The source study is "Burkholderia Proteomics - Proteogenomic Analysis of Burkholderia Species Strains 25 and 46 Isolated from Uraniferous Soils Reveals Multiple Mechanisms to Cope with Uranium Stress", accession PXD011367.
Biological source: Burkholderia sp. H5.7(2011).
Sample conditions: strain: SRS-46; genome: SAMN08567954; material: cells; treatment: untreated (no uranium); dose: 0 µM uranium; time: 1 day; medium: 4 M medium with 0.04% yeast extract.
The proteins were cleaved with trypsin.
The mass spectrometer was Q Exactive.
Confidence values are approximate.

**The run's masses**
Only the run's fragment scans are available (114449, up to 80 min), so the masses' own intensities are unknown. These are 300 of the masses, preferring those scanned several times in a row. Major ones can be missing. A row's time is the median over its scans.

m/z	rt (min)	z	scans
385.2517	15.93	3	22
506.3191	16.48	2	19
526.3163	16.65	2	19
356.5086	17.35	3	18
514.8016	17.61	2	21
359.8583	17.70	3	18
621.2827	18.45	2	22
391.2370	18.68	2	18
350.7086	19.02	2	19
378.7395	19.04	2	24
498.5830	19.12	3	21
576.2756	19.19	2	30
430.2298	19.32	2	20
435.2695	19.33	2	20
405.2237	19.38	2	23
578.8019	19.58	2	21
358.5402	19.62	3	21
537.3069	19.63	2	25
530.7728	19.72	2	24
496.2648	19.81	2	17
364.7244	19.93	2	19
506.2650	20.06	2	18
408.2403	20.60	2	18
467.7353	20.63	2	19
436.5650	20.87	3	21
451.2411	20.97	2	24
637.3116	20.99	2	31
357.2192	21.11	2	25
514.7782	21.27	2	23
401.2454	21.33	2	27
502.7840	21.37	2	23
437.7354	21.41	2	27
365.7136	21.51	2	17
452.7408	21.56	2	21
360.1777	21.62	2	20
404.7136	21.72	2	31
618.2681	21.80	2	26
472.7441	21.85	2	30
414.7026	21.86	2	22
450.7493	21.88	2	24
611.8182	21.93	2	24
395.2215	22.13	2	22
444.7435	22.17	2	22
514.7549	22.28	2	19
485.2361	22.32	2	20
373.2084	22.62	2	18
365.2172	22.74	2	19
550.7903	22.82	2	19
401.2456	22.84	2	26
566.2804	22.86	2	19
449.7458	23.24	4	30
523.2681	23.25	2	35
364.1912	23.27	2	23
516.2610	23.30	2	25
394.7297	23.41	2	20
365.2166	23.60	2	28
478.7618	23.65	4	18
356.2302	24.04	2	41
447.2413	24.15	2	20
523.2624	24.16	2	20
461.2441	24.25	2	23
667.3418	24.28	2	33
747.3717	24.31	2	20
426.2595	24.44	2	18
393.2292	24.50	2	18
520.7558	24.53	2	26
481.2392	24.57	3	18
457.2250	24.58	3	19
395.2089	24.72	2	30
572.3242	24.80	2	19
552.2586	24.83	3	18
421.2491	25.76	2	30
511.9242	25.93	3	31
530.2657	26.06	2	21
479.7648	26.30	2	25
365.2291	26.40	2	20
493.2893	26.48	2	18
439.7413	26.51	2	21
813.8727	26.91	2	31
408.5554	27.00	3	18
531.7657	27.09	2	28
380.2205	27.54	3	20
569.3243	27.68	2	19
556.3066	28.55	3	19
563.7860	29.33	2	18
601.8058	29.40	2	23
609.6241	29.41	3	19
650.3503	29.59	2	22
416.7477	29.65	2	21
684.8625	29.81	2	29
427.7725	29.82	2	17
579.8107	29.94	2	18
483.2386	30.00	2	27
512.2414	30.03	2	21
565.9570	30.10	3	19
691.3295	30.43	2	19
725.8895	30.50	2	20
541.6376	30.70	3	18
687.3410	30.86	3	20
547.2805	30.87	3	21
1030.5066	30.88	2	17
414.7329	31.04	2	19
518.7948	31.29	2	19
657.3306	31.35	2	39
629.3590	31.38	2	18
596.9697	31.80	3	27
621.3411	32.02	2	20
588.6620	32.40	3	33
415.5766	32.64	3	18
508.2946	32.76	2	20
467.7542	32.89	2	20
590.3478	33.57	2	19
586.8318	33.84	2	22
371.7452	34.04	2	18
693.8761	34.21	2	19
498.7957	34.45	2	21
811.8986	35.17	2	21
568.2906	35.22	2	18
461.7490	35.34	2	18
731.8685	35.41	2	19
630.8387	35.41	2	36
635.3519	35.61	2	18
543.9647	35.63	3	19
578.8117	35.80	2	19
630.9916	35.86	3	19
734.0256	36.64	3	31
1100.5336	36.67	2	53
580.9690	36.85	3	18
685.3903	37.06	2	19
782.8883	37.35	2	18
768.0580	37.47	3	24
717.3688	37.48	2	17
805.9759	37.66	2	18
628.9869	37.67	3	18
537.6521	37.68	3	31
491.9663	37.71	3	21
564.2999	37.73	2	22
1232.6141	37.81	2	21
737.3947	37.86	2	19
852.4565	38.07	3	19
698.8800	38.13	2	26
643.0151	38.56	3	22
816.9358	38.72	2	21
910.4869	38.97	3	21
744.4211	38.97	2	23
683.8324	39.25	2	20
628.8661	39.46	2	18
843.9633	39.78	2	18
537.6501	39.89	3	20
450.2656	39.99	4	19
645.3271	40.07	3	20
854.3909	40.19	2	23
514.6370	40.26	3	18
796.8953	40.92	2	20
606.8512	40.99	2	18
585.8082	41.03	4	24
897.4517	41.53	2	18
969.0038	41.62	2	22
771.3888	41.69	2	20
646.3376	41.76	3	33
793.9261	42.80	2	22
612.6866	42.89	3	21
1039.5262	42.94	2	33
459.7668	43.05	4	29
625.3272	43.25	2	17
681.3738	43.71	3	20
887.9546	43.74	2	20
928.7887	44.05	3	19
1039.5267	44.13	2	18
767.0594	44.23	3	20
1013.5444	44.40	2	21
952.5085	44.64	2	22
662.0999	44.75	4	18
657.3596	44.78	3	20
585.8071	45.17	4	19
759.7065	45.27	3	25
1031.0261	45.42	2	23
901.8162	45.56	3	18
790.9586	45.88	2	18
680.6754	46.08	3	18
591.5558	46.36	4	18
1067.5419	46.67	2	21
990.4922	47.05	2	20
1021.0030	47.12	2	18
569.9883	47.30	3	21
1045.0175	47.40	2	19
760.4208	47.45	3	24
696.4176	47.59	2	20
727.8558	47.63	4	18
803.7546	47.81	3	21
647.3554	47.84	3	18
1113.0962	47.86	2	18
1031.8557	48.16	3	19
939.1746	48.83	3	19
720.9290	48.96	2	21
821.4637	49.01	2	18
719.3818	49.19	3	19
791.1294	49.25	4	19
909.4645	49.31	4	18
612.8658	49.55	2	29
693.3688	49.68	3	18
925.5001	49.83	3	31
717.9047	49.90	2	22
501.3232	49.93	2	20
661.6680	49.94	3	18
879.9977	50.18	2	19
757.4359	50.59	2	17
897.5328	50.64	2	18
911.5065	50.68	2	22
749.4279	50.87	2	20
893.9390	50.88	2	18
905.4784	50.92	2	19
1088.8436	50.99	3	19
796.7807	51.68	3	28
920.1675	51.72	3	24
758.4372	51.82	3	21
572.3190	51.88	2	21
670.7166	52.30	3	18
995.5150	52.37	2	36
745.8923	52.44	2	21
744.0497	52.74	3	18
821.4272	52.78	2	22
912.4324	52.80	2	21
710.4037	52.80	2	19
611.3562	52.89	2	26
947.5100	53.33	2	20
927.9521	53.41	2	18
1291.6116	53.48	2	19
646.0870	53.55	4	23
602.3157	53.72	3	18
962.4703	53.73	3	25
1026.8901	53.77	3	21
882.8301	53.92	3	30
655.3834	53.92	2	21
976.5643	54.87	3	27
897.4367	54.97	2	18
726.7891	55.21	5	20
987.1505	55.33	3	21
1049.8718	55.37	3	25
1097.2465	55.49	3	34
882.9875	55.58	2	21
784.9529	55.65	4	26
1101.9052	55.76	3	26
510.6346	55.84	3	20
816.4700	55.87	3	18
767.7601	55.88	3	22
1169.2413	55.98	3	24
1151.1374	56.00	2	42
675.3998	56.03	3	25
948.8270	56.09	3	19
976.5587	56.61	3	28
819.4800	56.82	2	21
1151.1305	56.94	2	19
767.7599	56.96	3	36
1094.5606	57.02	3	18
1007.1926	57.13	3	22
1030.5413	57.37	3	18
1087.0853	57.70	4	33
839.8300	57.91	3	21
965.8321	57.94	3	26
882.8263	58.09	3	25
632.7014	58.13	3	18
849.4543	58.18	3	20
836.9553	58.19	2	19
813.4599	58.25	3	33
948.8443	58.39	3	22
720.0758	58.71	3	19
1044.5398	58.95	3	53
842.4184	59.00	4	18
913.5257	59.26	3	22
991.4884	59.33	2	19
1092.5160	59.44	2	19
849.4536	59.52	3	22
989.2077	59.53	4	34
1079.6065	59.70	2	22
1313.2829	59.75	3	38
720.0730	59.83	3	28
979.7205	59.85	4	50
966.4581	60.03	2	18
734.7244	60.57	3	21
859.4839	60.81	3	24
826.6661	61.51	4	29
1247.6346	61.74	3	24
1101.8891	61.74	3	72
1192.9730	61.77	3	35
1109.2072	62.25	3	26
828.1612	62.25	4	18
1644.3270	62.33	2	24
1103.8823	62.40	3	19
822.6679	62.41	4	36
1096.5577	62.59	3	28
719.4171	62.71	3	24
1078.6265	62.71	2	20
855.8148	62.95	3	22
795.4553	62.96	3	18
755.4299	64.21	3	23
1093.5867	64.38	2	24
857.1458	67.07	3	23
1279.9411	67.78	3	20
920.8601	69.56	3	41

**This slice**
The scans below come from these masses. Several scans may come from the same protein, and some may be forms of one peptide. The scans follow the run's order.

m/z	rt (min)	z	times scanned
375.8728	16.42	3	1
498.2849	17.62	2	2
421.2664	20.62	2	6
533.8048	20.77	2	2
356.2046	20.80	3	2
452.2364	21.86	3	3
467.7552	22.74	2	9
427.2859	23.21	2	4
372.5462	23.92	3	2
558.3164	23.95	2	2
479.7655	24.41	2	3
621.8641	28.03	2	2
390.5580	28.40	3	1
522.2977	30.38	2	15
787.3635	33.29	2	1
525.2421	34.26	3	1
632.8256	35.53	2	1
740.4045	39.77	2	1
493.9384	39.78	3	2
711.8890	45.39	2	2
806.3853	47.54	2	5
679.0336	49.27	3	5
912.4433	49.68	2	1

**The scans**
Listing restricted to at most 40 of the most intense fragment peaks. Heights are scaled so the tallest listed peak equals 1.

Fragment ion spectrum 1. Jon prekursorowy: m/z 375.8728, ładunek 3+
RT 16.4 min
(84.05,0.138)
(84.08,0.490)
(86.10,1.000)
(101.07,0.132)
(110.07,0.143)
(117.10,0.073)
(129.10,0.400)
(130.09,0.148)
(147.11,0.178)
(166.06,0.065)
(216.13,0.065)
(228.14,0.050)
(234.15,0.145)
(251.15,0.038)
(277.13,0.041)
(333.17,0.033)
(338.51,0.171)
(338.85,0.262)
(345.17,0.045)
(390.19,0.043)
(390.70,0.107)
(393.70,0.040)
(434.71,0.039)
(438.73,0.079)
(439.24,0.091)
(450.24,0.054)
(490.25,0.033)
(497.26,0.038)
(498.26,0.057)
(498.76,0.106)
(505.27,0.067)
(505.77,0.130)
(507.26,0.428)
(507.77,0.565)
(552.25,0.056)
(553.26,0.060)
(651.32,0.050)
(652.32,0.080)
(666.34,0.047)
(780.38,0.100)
Peptide matches:
1) IHREEVQSK - near certain
Ion assignments:
y1 147.11
y2 234.15
b2 251.15
b5^2+ 333.17
b8^2+ 490.25
y1-H2O 129.10
y1-NH3 130.09
y2-H2O 216.13
y3-NH3 345.17
internal HREE 552.25
imm. E-H2O 84.05
imm. K-NH3 84.08
imm. L/I 86.10
imm. Q 101.07
imm. H 110.07

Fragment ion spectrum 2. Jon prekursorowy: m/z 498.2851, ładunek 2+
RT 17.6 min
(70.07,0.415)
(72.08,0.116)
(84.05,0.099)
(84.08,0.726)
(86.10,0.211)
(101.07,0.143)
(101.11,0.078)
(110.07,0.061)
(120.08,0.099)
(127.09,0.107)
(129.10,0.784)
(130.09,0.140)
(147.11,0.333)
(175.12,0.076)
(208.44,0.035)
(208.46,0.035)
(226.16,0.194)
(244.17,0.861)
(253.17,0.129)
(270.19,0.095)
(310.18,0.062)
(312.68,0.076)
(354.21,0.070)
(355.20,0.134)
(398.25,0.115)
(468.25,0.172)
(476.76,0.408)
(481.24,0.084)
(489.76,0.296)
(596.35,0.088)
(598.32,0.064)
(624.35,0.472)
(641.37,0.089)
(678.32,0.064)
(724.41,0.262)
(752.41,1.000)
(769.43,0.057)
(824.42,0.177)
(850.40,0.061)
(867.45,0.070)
Peptide matches:
1) LRQPEQPK - near certain
Ion assignments:
y1 147.11
y2 244.17
y5 598.32
b2 270.19
b3 398.25
b5 624.35
b5^2+ 312.68
b6 752.41
y1-H2O 129.10
y1-NH3 130.09
y2-H2O 226.16
y3-H2O 354.21
y3-NH3 355.20
b2-NH3 253.17
a5 596.35
a6 724.41
imm. P 70.07
imm. E-H2O 84.05
imm. K-NH3 84.08
imm. L/I 86.10
imm. Q 101.07
imm. K 101.11

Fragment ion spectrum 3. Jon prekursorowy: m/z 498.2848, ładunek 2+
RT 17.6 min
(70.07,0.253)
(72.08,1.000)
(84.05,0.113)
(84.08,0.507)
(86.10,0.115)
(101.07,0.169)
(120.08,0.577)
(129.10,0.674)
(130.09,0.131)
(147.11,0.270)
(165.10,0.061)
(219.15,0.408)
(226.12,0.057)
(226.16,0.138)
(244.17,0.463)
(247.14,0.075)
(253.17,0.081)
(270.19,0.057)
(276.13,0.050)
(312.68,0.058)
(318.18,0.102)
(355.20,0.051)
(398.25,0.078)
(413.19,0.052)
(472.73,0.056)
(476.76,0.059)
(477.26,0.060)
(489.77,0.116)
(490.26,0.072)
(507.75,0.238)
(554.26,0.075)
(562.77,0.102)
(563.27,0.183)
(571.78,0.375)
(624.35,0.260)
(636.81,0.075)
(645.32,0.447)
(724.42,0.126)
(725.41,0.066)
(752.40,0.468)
The same precursor as scan 2 and at about the same time. Shared peaks include that scan's b2, b3, b5, b5^2+, b6, y1 and y2.
Peptide matches:
1) LRQPEQPK - near certain
Ion assignments:
y1 147.11
y2 244.17
b2 270.19
b3 398.25
b5 624.35
b5^2+ 312.68
b6 752.40
y1-H2O 129.10
y1-NH3 130.09
y2-H2O 226.16
y3-NH3 355.20
b2-NH3 253.17
precursor-NH3^2+ 489.77
imm. P 70.07
imm. E-H2O 84.05
imm. K-NH3 84.08
imm. L/I 86.10
imm. Q 101.07

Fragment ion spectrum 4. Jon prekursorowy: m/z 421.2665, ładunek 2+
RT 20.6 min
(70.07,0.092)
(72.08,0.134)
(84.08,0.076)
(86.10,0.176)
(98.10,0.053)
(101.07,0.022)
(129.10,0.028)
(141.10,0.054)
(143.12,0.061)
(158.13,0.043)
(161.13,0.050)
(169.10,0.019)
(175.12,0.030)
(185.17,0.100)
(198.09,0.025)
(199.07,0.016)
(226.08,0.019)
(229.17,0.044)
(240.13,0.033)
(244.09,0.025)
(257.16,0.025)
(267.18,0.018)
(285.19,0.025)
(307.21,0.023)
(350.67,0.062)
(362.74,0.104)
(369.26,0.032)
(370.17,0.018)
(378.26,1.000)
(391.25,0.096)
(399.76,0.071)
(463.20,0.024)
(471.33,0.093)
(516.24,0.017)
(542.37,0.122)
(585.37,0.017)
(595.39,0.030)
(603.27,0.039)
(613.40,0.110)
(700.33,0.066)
Peptide matches: unidentified

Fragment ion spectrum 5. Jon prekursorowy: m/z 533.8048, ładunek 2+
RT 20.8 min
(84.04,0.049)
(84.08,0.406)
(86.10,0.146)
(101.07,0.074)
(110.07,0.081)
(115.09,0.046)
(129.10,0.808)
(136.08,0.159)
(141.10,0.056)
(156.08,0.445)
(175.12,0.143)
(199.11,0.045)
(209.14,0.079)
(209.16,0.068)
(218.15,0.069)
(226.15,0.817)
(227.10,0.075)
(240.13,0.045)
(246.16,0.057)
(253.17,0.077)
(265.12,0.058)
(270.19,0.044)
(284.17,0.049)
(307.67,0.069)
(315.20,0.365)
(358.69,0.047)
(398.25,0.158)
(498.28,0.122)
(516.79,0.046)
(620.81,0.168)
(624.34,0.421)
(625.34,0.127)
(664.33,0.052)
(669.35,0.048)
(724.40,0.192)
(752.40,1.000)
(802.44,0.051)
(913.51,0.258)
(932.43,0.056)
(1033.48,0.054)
Relative to scan 2, the neutral mass is about 71.04 Da heavier. Shared peaks include that scan's b2, b3, b5 and b6. Shifted by that mass: that scan's y1 to 218.15 (y2 here), y2 to 315.20 (y3 here).
Peptide matches:
1) LRQPEQPKA - near certain
Ion assignments:
y2 218.15
y3 315.20
b2 270.19
b3 398.25
b5 624.34
b6 752.40
b2-NH3 253.17
a6 724.40
imm. E-H2O 84.04
imm. K-NH3 84.08
imm. L/I 86.10
imm. Q 101.07

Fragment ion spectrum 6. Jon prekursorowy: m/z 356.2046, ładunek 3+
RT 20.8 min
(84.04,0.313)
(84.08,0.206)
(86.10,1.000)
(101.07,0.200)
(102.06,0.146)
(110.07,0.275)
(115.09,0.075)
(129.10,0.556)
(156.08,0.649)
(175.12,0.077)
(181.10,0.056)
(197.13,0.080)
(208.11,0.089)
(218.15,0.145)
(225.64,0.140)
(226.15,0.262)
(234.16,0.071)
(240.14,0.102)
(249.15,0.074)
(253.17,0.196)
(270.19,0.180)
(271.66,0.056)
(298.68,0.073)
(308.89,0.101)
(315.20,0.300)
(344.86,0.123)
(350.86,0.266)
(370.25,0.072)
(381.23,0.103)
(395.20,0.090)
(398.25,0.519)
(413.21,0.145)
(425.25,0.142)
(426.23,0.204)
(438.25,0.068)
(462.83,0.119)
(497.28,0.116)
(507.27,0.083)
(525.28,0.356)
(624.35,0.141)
The same neutral mass as scan 5, in a different charge state and at about the same time. The peaks in common include scan 5's b2, b3, b5, y2 and y3.
Peptide matches:
1) LRQPEQPKA - near certain
Ion assignments:
y2 218.15
y3 315.20
b2 270.19
b3 398.25
b5 624.35
y4-H2O 425.25
y4-NH3 426.23
b2-NH3 253.17
b3-NH3 381.23
a3 370.25
imm. E-H2O 84.04
imm. K-NH3 84.08
imm. L/I 86.10
imm. Q 101.07
imm. E 102.06

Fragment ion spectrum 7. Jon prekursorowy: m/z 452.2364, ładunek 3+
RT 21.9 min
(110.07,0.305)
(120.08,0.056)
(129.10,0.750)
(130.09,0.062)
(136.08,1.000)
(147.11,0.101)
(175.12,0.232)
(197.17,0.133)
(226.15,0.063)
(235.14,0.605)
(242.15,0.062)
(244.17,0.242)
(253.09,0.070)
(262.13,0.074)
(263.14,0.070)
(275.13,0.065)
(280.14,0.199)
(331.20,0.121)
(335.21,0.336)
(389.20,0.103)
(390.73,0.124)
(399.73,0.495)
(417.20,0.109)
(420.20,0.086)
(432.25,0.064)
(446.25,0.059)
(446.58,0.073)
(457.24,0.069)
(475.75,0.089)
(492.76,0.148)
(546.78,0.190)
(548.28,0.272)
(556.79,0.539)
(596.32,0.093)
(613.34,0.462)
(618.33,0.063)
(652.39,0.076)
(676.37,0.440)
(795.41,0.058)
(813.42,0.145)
Peptide matches:
1) YVAAHHPFTSPK - near certain
Ion assignments:
y1 147.11
y2 244.17
y3 331.20
y4 432.25
y6 676.37
y7 813.42
y8^2+ 475.75
y10^2+ 546.78
y11^2+ 596.32
b2 263.14
y1-H2O 129.10
y1-NH3 130.09
y2-H2O 226.15
y7-H2O 795.41
a2 235.14
internal VAA 242.15
internal HH 275.13
internal AAH 280.14
internal AAHH 417.20
imm. H 110.07
imm. F 120.08
imm. Y 136.08

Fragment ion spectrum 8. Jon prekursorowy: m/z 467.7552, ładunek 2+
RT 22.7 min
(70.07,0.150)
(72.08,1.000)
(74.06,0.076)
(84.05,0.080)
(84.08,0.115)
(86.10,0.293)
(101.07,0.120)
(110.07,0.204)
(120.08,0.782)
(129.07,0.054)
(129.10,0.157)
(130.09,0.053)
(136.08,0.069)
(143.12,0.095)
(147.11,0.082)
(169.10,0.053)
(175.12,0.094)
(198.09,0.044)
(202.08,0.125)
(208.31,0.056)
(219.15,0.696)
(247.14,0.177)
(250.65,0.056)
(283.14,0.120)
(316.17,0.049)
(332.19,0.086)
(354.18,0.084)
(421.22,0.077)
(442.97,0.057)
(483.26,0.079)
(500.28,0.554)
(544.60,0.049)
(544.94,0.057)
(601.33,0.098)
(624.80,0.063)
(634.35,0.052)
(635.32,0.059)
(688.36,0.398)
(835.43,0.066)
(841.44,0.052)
Peptide matches:
1) VFSTPANAK - near certain
Ion assignments:
y1 147.11
y3 332.19
y5 500.28
y5^2+ 250.65
y6 601.33
y7 688.36
y8 835.43
b2 247.14
y1-H2O 129.10
y1-NH3 130.09
y5-NH3 483.26
b3-H2O 316.17
a2 219.15
internal PA 169.10
internal PAN 283.14
internal PANA 354.18
imm. P 70.07
imm. V 72.08
imm. T 74.06
imm. K-NH3 84.08
imm. F 120.08

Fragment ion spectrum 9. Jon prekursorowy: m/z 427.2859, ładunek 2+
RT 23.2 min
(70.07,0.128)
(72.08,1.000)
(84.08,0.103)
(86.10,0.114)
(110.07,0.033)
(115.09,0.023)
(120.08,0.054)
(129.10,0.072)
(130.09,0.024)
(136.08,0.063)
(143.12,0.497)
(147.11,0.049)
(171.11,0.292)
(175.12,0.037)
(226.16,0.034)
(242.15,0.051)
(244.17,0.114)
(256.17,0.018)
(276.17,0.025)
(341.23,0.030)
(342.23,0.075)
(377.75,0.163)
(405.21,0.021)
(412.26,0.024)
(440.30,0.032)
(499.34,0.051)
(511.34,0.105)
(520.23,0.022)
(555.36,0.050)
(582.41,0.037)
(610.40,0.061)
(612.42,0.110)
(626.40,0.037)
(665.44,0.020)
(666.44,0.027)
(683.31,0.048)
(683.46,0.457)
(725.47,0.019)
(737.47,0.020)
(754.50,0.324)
Peptide matches:
1) VAALRVPK - near certain
Ion assignments:
y1 147.11
y2 244.17
y4 499.34
y5 612.42
y6 683.46
y6^2+ 342.23
y7 754.50
y7^2+ 377.75
b2 171.11
b3 242.15
b5 511.34
b5^2+ 256.17
b6 610.40
y1-H2O 129.10
y1-NH3 130.09
y2-H2O 226.16
y6-NH3 666.44
y7-NH3 737.47
a2 143.12
a6 582.41
internal ALR 341.23
internal ALRV 440.30
imm. P 70.07
imm. V 72.08
imm. K-NH3 84.08
imm. L/I 86.10

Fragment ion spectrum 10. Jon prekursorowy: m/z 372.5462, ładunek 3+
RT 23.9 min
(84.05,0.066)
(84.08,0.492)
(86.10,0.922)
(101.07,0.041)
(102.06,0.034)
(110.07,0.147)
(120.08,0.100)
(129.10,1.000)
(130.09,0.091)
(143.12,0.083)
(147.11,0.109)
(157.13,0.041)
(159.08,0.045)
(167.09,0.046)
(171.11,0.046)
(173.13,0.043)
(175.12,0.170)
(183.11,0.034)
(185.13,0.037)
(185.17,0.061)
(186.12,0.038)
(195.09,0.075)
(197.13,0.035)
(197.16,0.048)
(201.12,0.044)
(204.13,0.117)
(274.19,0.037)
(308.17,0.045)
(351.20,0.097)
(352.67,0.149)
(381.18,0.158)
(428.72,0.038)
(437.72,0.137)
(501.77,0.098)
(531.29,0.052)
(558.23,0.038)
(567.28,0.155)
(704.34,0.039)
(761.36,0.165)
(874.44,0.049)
Peptide matches:
1) LKIGHSEFGK - near certain
Ion assignments:
y1 147.11
y2 204.13
y3 351.20
y5 567.28
y6 704.34
y6^2+ 352.67
y7 761.36
y7^2+ 381.18
y8 874.44
y8^2+ 437.72
y9^2+ 501.77
y1-H2O 129.10
y1-NH3 130.09
y2-H2O 186.12
y8-H2O^2+ 428.72
internal IG-CO 143.12
internal GH-CO 167.09
internal IG 171.11
internal GH 195.09
internal IGH 308.17
imm. E-H2O 84.05
imm. K-NH3 84.08
imm. L/I 86.10
imm. E 102.06
imm. H 110.07
imm. F 120.08

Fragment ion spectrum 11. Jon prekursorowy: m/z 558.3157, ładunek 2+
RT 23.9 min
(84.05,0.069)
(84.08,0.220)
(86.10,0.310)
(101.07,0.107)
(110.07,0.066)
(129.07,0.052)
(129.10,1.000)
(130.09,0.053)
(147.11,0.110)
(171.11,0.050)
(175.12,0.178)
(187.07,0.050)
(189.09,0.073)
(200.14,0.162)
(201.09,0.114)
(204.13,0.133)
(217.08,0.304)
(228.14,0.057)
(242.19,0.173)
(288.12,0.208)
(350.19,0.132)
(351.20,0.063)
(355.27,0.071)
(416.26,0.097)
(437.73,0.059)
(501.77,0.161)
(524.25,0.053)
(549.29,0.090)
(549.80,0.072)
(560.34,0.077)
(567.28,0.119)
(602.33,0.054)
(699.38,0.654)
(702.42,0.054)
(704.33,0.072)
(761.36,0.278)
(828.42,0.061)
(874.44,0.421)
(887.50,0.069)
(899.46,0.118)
Same neutral mass as scan 10, in a different charge state and at about the same time. Recurring here: that scan's y2, y3, y5, y6, y7, y8, y8^2+ and y9^2+.
Peptide matches:
1) LKIGHSEFGK - near certain
Ion assignments:
y1 147.11
y2 204.13
y3 351.20
y5 567.28
y6 704.33
y7 761.36
y8 874.44
y8^2+ 437.73
y9^2+ 501.77
b2 242.19
b3 355.27
y1-H2O 129.10
y1-NH3 130.09
precursor-NH3^2+ 549.80
imm. E-H2O 84.05
imm. K-NH3 84.08
imm. L/I 86.10
imm. H 110.07

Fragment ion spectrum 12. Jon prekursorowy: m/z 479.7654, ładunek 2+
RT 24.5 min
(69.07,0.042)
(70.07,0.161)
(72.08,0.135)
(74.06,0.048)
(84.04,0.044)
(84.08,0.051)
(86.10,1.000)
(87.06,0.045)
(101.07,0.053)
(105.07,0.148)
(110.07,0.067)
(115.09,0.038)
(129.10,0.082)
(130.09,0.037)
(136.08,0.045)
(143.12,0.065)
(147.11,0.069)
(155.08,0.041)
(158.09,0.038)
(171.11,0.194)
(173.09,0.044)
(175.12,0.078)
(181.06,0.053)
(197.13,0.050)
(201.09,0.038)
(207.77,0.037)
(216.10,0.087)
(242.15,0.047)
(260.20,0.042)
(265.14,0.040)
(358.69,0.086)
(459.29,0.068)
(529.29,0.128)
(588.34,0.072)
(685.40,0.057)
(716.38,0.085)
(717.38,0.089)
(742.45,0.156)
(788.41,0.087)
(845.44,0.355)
Peptide matches:
1) IGAEEAQLK - near certain
Ion assignments:
y1 147.11
y2 260.20
y4 459.29
y5 588.34
y6 717.38
y7 788.41
y8 845.44
b2 171.11
b3 242.15
y1-H2O 129.10
y1-NH3 130.09
a2 143.12
internal AE-CO 173.09
internal AE 201.09
imm. E-H2O 84.04
imm. K-NH3 84.08
imm. L/I 86.10
imm. Q 101.07

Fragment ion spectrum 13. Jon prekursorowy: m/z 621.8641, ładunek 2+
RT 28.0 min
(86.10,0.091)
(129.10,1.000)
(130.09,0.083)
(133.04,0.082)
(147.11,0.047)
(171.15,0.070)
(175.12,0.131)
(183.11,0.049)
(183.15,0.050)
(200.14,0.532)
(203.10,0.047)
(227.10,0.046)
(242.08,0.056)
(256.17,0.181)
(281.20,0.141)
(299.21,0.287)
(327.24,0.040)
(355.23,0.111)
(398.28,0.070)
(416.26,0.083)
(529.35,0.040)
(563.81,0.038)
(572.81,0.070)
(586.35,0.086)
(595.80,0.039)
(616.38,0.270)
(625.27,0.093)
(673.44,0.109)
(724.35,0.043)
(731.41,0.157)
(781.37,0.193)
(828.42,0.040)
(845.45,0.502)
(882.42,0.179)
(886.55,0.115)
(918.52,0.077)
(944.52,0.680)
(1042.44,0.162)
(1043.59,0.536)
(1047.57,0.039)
Peptide matches:
1) AKVVNDSLGALR - near certain
Ion assignments:
y1 175.12
y4 416.26
y5 529.35
y6 616.38
y7 731.41
y8 845.45
y9 944.52
y10 1043.59
y11^2+ 586.35
b2 200.14
b3 299.21
b4 398.28
y8-NH3 828.42
b2-NH3 183.11
b3-H2O 281.20
internal KVV 327.24
internal LGAL 355.23
imm. L/I 86.10

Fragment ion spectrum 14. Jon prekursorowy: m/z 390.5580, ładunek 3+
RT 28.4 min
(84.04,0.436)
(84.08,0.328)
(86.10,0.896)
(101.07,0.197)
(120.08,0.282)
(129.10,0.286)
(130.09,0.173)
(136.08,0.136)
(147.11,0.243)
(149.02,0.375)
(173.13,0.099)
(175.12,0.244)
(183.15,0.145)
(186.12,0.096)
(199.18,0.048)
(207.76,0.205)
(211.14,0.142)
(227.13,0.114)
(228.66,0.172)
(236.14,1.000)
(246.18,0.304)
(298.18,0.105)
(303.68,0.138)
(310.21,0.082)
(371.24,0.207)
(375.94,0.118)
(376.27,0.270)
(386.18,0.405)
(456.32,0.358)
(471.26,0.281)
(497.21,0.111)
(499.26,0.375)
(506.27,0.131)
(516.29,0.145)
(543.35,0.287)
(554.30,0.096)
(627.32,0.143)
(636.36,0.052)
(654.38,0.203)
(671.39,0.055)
Peptide matches:
1) GRDGLQSPIVK - near certain
Ion assignments:
y1 147.11
y2 246.18
y4 456.32
y4^2+ 228.66
y5 543.35
b4 386.18
b5 499.26
b6 627.32
y1-H2O 129.10
y1-NH3 130.09
y6-NH3 654.38
a5 471.26
internal SPI 298.18
internal PIV 310.21
imm. Q-NH3 84.04
imm. K-NH3 84.08
imm. L/I 86.10
imm. Q 101.07

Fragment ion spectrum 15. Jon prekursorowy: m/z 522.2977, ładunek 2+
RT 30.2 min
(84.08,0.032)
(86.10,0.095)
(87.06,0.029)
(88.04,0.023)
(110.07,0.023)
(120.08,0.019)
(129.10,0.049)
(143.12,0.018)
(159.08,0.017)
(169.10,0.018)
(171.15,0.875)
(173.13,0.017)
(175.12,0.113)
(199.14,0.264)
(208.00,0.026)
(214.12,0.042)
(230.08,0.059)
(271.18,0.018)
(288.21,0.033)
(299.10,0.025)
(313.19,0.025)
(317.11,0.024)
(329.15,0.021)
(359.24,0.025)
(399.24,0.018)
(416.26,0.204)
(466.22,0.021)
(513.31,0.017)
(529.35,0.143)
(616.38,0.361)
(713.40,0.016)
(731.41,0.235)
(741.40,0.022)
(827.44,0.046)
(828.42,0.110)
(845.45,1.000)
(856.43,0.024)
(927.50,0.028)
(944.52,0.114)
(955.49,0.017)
Relative to scan 13, this peptide measures about 199.13 Da lighter. Recurring here: that scan's y1, y4, y5, y6, y7, y8 and y9. Shifted by that mass: scan 13's b4 to 199.14 (b2 here).
Peptide matches:
1) VVNDSLGALR - near certain
Ion assignments:
y1 175.12
y2 288.21
y3 359.24
y4 416.26
y5 529.35
y6 616.38
y7 731.41
y8 845.45
y9 944.52
b2 199.14
b3 313.19
y2-NH3 271.18
y4-NH3 399.24
y7-H2O 713.40
y8-H2O 827.44
y8-NH3 828.42
y9-NH3 927.50
a2 171.15
internal VN 214.12
internal ND 230.08
internal NDS-H2O 299.10
internal NDS 317.11
internal VND 329.15
imm. L/I 86.10
imm. N 87.06
imm. D 88.04

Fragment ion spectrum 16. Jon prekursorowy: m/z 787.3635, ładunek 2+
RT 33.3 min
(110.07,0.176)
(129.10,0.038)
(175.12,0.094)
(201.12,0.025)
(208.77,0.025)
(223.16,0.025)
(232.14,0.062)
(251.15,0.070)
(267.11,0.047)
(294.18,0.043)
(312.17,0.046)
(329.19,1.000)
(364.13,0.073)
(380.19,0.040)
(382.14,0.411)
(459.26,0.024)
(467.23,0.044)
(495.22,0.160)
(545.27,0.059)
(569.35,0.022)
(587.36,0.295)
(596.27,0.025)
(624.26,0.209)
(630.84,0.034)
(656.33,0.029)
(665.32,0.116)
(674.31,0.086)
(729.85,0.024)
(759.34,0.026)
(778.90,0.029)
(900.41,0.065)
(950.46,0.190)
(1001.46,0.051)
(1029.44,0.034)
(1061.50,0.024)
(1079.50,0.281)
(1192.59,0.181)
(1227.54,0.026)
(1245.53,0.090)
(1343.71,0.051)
Peptide matches:
1) DEHLEYLETDPGR - near certain
Ion assignments:
y1 175.12
y2 232.14
y3 329.19
y5 545.27
y6 674.31
y8 950.46
y9 1079.50
y10 1192.59
y11^2+ 665.32
y12^2+ 729.85
b3 382.14
b4 495.22
b5 624.26
b7 900.41
b10 1245.53
y3-NH3 312.17
y9-H2O 1061.50
b3-H2O 364.13
a4 467.23
internal HL-CO 223.16
internal HL 251.15
internal EH 267.11
internal EHL 380.19
imm. H 110.07

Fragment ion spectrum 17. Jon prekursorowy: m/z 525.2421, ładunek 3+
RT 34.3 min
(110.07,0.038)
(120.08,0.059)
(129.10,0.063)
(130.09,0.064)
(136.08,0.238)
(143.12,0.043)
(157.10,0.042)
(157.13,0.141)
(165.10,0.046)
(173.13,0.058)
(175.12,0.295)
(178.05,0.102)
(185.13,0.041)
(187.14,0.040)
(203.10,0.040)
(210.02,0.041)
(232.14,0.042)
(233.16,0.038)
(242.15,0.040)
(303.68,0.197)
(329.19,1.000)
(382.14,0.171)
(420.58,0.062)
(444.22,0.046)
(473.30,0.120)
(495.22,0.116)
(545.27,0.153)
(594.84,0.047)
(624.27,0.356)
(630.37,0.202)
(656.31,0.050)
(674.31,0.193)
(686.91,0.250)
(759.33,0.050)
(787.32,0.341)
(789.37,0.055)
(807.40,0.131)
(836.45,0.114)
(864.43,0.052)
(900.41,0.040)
The same neutral mass as scan 16, at another charge. Recurring here: that scan's b4, b5, b7, y1, y2, y3, y5 and y6.
Peptide matches:
1) DEHLEYLETDPGR - near certain
Ion assignments:
y1 175.12
y2 232.14
y3 329.19
y3^2+ 165.10
y4 444.22
y5 545.27
y6 674.31
b3 382.14
b4 495.22
b5 624.27
b6 787.32
b7 900.41
y6-H2O 656.31
a6 759.33
imm. H 110.07
imm. Y 136.08

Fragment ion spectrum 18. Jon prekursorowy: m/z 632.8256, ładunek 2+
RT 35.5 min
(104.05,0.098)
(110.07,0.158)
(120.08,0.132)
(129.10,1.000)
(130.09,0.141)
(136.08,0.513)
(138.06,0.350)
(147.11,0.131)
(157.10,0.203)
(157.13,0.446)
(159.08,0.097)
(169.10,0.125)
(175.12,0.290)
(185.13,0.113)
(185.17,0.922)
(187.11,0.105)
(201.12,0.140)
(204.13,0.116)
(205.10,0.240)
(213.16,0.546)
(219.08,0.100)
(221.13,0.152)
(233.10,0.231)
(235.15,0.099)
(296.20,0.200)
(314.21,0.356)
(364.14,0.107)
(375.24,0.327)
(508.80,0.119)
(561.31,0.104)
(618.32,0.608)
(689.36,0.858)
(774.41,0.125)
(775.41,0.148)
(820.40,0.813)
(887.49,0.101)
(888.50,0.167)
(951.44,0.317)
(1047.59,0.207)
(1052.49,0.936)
Peptide matches:
1) IVTMMAGADSIR - near certain
Ion assignments:
y1 175.12
y3 375.24
y6 618.32
y7 689.36
y8 820.40
y9 951.44
y10 1052.49
b2 213.16
b3 314.21
b3-H2O 296.20
a2 185.17
internal VT 201.12
internal TM-CO 205.10
internal TM 233.10
internal TMM 364.14
imm. M 104.05

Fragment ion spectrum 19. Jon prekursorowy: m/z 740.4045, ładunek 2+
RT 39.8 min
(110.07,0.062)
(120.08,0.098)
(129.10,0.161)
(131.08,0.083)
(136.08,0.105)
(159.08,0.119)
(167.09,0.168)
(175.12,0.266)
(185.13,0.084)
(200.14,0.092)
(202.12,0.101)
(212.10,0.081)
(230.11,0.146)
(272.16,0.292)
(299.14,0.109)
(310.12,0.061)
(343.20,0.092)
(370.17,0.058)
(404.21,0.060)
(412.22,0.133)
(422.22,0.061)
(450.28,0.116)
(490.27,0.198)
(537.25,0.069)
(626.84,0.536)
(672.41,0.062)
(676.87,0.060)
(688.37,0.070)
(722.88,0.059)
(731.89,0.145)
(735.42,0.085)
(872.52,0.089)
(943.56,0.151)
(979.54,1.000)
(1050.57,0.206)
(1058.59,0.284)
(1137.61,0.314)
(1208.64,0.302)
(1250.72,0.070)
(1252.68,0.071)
Peptide matches:
1) NLH(+57.02)DASIAAILER - very likely
Ion assignments:
y1 175.12
y6 672.41
y8 872.52
y9 943.56
y10 1058.59
y11 1252.68
y11^2+ 626.84
b3 422.22
b4 537.25
b3-H2O 404.21
a2 200.14
precursor-NH3^2+ 731.89
internal ASI 272.16
internal ASIA 343.20
imm. H 110.07

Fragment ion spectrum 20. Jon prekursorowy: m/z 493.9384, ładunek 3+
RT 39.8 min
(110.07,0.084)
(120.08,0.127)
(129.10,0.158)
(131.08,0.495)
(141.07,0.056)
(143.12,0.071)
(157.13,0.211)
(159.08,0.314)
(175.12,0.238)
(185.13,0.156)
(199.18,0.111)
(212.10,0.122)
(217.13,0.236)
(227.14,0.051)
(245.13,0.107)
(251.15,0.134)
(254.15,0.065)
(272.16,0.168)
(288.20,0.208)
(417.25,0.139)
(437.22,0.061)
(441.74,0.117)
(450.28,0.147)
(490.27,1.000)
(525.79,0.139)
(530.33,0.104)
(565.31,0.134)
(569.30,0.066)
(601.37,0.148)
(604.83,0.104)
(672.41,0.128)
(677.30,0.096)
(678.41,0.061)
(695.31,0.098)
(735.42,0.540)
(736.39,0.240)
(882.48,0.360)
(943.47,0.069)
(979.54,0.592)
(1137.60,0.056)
Peptide matches:
1) NLH(+57.02)DASIAAILER - long shot
2) NLHD(+57.02)ASIAAILER - long shot
3) (+57.02)-NLHDASIAAILER - long shot
Positional isomers that this scan does not fully resolve.
Ion assignments, assuming the first:
y1 175.12
y3 417.25
y4 530.33
y5 601.37
y6 672.41
b6 695.31
b6-H2O 677.30
imm. H 110.07

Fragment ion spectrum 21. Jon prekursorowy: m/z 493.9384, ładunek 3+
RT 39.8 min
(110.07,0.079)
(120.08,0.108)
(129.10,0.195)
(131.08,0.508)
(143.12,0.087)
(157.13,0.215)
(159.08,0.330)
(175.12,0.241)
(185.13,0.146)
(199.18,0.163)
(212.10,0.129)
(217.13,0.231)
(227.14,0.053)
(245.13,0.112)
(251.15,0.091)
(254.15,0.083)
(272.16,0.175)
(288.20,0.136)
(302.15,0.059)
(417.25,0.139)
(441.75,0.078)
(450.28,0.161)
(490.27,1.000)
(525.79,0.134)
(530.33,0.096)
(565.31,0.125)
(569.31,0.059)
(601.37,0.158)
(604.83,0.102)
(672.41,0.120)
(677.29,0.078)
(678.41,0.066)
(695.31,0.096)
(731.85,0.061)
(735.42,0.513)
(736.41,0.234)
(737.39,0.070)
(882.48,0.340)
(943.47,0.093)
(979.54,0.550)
Peptide matches:
1) NLH(+57.02)DASIAAILER - long shot
2) NLHD(+57.02)ASIAAILER - long shot
3) (+57.02)-NLHDASIAAILER - long shot
Positional isomers that this scan does not fully resolve.
Ion assignments, assuming the first:
y1 175.12
y3 417.25
y4 530.33
y5 601.37
y6 672.41
b6 695.31
imm. H 110.07

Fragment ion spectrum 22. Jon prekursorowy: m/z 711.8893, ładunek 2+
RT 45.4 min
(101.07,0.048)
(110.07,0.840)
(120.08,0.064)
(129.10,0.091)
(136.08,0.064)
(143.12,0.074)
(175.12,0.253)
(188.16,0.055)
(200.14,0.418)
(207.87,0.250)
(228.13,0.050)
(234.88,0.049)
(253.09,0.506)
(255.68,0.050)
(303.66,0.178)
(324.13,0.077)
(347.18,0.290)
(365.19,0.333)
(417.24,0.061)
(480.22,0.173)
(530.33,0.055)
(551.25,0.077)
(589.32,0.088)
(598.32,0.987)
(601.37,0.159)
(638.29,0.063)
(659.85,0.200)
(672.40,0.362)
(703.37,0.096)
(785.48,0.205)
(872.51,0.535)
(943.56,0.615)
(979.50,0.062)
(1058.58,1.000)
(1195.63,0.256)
Compared with scan 19, this peptide measures about 57.03 Da lighter. Recurring here: that scan's y1, y6, y8, y9 and y10. Shifted by that mass, divided by the ion's charge: scan 19's b3 to 365.19, b4 to 480.22, y11 to 1195.63, y11^2+ to 598.32.
Peptide matches:
1) NLHDASIAAILER - near certain
Ion assignments:
y1 175.12
y3 417.24
y4 530.33
y5 601.37
y6 672.40
y7 785.48
y8 872.51
y9 943.56
y10 1058.58
y11 1195.63
y11^2+ 598.32
b2 228.13
b3 365.19
b4 480.22
b5 551.25
b6 638.29
y11-H2O^2+ 589.32
b3-H2O 347.18
a2 200.14
precursor-NH3^2+ 703.37
internal HD 253.09
internal HDA 324.13
imm. H 110.07

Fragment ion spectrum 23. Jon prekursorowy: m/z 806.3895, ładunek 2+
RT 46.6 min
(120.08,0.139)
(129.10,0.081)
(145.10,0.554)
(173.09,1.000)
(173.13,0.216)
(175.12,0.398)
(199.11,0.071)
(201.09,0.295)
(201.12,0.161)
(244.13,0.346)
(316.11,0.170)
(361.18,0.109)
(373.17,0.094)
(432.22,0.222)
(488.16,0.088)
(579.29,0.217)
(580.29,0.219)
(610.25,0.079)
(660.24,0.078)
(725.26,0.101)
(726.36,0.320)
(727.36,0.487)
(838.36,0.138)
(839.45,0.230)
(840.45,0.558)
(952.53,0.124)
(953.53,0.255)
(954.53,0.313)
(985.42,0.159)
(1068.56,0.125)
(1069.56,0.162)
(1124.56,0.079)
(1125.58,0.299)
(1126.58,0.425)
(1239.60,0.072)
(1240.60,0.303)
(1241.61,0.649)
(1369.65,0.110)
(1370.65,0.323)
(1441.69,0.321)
Peptide matches: none found

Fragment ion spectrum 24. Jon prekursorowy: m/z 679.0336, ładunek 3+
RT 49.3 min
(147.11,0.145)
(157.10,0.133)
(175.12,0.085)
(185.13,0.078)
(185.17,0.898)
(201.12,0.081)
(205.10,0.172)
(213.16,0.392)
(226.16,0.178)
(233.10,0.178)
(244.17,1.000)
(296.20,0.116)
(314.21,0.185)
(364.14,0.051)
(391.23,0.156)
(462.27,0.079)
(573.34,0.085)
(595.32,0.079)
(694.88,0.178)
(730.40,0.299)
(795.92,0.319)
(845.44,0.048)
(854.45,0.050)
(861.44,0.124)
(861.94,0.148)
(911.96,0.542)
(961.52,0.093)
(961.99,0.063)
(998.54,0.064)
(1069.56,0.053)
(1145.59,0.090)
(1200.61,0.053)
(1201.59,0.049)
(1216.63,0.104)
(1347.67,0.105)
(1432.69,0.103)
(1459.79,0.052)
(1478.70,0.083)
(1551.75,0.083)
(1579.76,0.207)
Compared with scan 18, the neutral mass is about 770.44 Da heavier. The peaks in common include scan 18's b2 and b3. Shifted by that mass: that scan's y7 to 1459.79 (y14 here).
Peptide matches:
1) IVTMMAGADSIRDVIAFPK - near certain
Ion assignments:
y1 147.11
y2 244.17
y3 391.23
y4 462.27
y10^2+ 573.34
y13^2+ 694.88
y14 1459.79
y14^2+ 730.40
y15^2+ 795.92
y16^2+ 861.44
y17^2+ 911.96
b2 213.16
b3 314.21
y2-H2O 226.16
b3-H2O 296.20
a2 185.17
internal IA 185.13
internal VT 201.12
internal TM-CO 205.10
internal TM 233.10
internal TMM 364.14
y16^2+ isotope 861.94

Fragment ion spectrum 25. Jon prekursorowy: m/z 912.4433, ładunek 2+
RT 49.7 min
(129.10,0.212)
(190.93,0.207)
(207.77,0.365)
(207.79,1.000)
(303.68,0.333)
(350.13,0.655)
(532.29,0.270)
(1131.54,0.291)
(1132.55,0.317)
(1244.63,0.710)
Peptide matches:
1) AYDMVLNGWEIGGGSVR - very likely
Ion assignments:
y6 532.29
y11 1131.54
y12 1244.63
b3 350.13

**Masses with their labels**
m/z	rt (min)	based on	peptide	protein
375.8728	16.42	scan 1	IHREEVQSK	aspS
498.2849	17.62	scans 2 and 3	LRQPEQPK	aspS
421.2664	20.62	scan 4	unknown	-
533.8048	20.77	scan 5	LRQPEQPKA	aspS
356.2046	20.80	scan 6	LRQPEQPKA	aspS
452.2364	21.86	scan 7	YVAAHHPFTSPK	aspS
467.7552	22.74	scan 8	VFSTPANAK	aspS
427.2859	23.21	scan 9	VAALRVPK	aspS
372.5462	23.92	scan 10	LKIGHSEFGK	aspS
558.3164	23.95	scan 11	LKIGHSEFGK	aspS
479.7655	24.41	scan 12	IGAEEAQLK	aspS
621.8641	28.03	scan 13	AKVVNDSLGALR	aspS
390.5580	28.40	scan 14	GRDGLQSPIVK	aspS
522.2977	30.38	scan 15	VVNDSLGALR	aspS
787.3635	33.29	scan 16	DEHLEYLETDPGR	aspS
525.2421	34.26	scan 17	DEHLEYLETDPGR	aspS
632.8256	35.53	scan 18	IVTMMAGADSIR	aspS
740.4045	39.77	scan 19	NLH(+57.02)DASIAAILER	aspS
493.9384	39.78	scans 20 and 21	NLH(+57.02)DASIAAILER (only a guess)	aspS, if the peptide is right
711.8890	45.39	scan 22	NLHDASIAAILER	aspS
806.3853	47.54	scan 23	unknown	-
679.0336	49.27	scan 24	IVTMMAGADSIRDVIAFPK	aspS
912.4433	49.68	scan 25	AYDMVLNGWEIGGGSVR	aspS

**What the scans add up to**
- Scans 1, 2, 3, 5, 6, 7, 8, 9, 10, 11, 12, 13, 14, 15, 16, 17, 18, 19, 22, 24 and 25: 16 peptides of Aspartate--tRNA(Asp/Asn) ligase (aspS, A0A108C8B6, Burkholderia ubonensis). These scans cover residues 310-318, 322-329, 364-387, 403-424, 453-477, 482-507, 514-522, 547-565 and 592-600 of its 600 residues. Scans 20 and 21 may belong here too.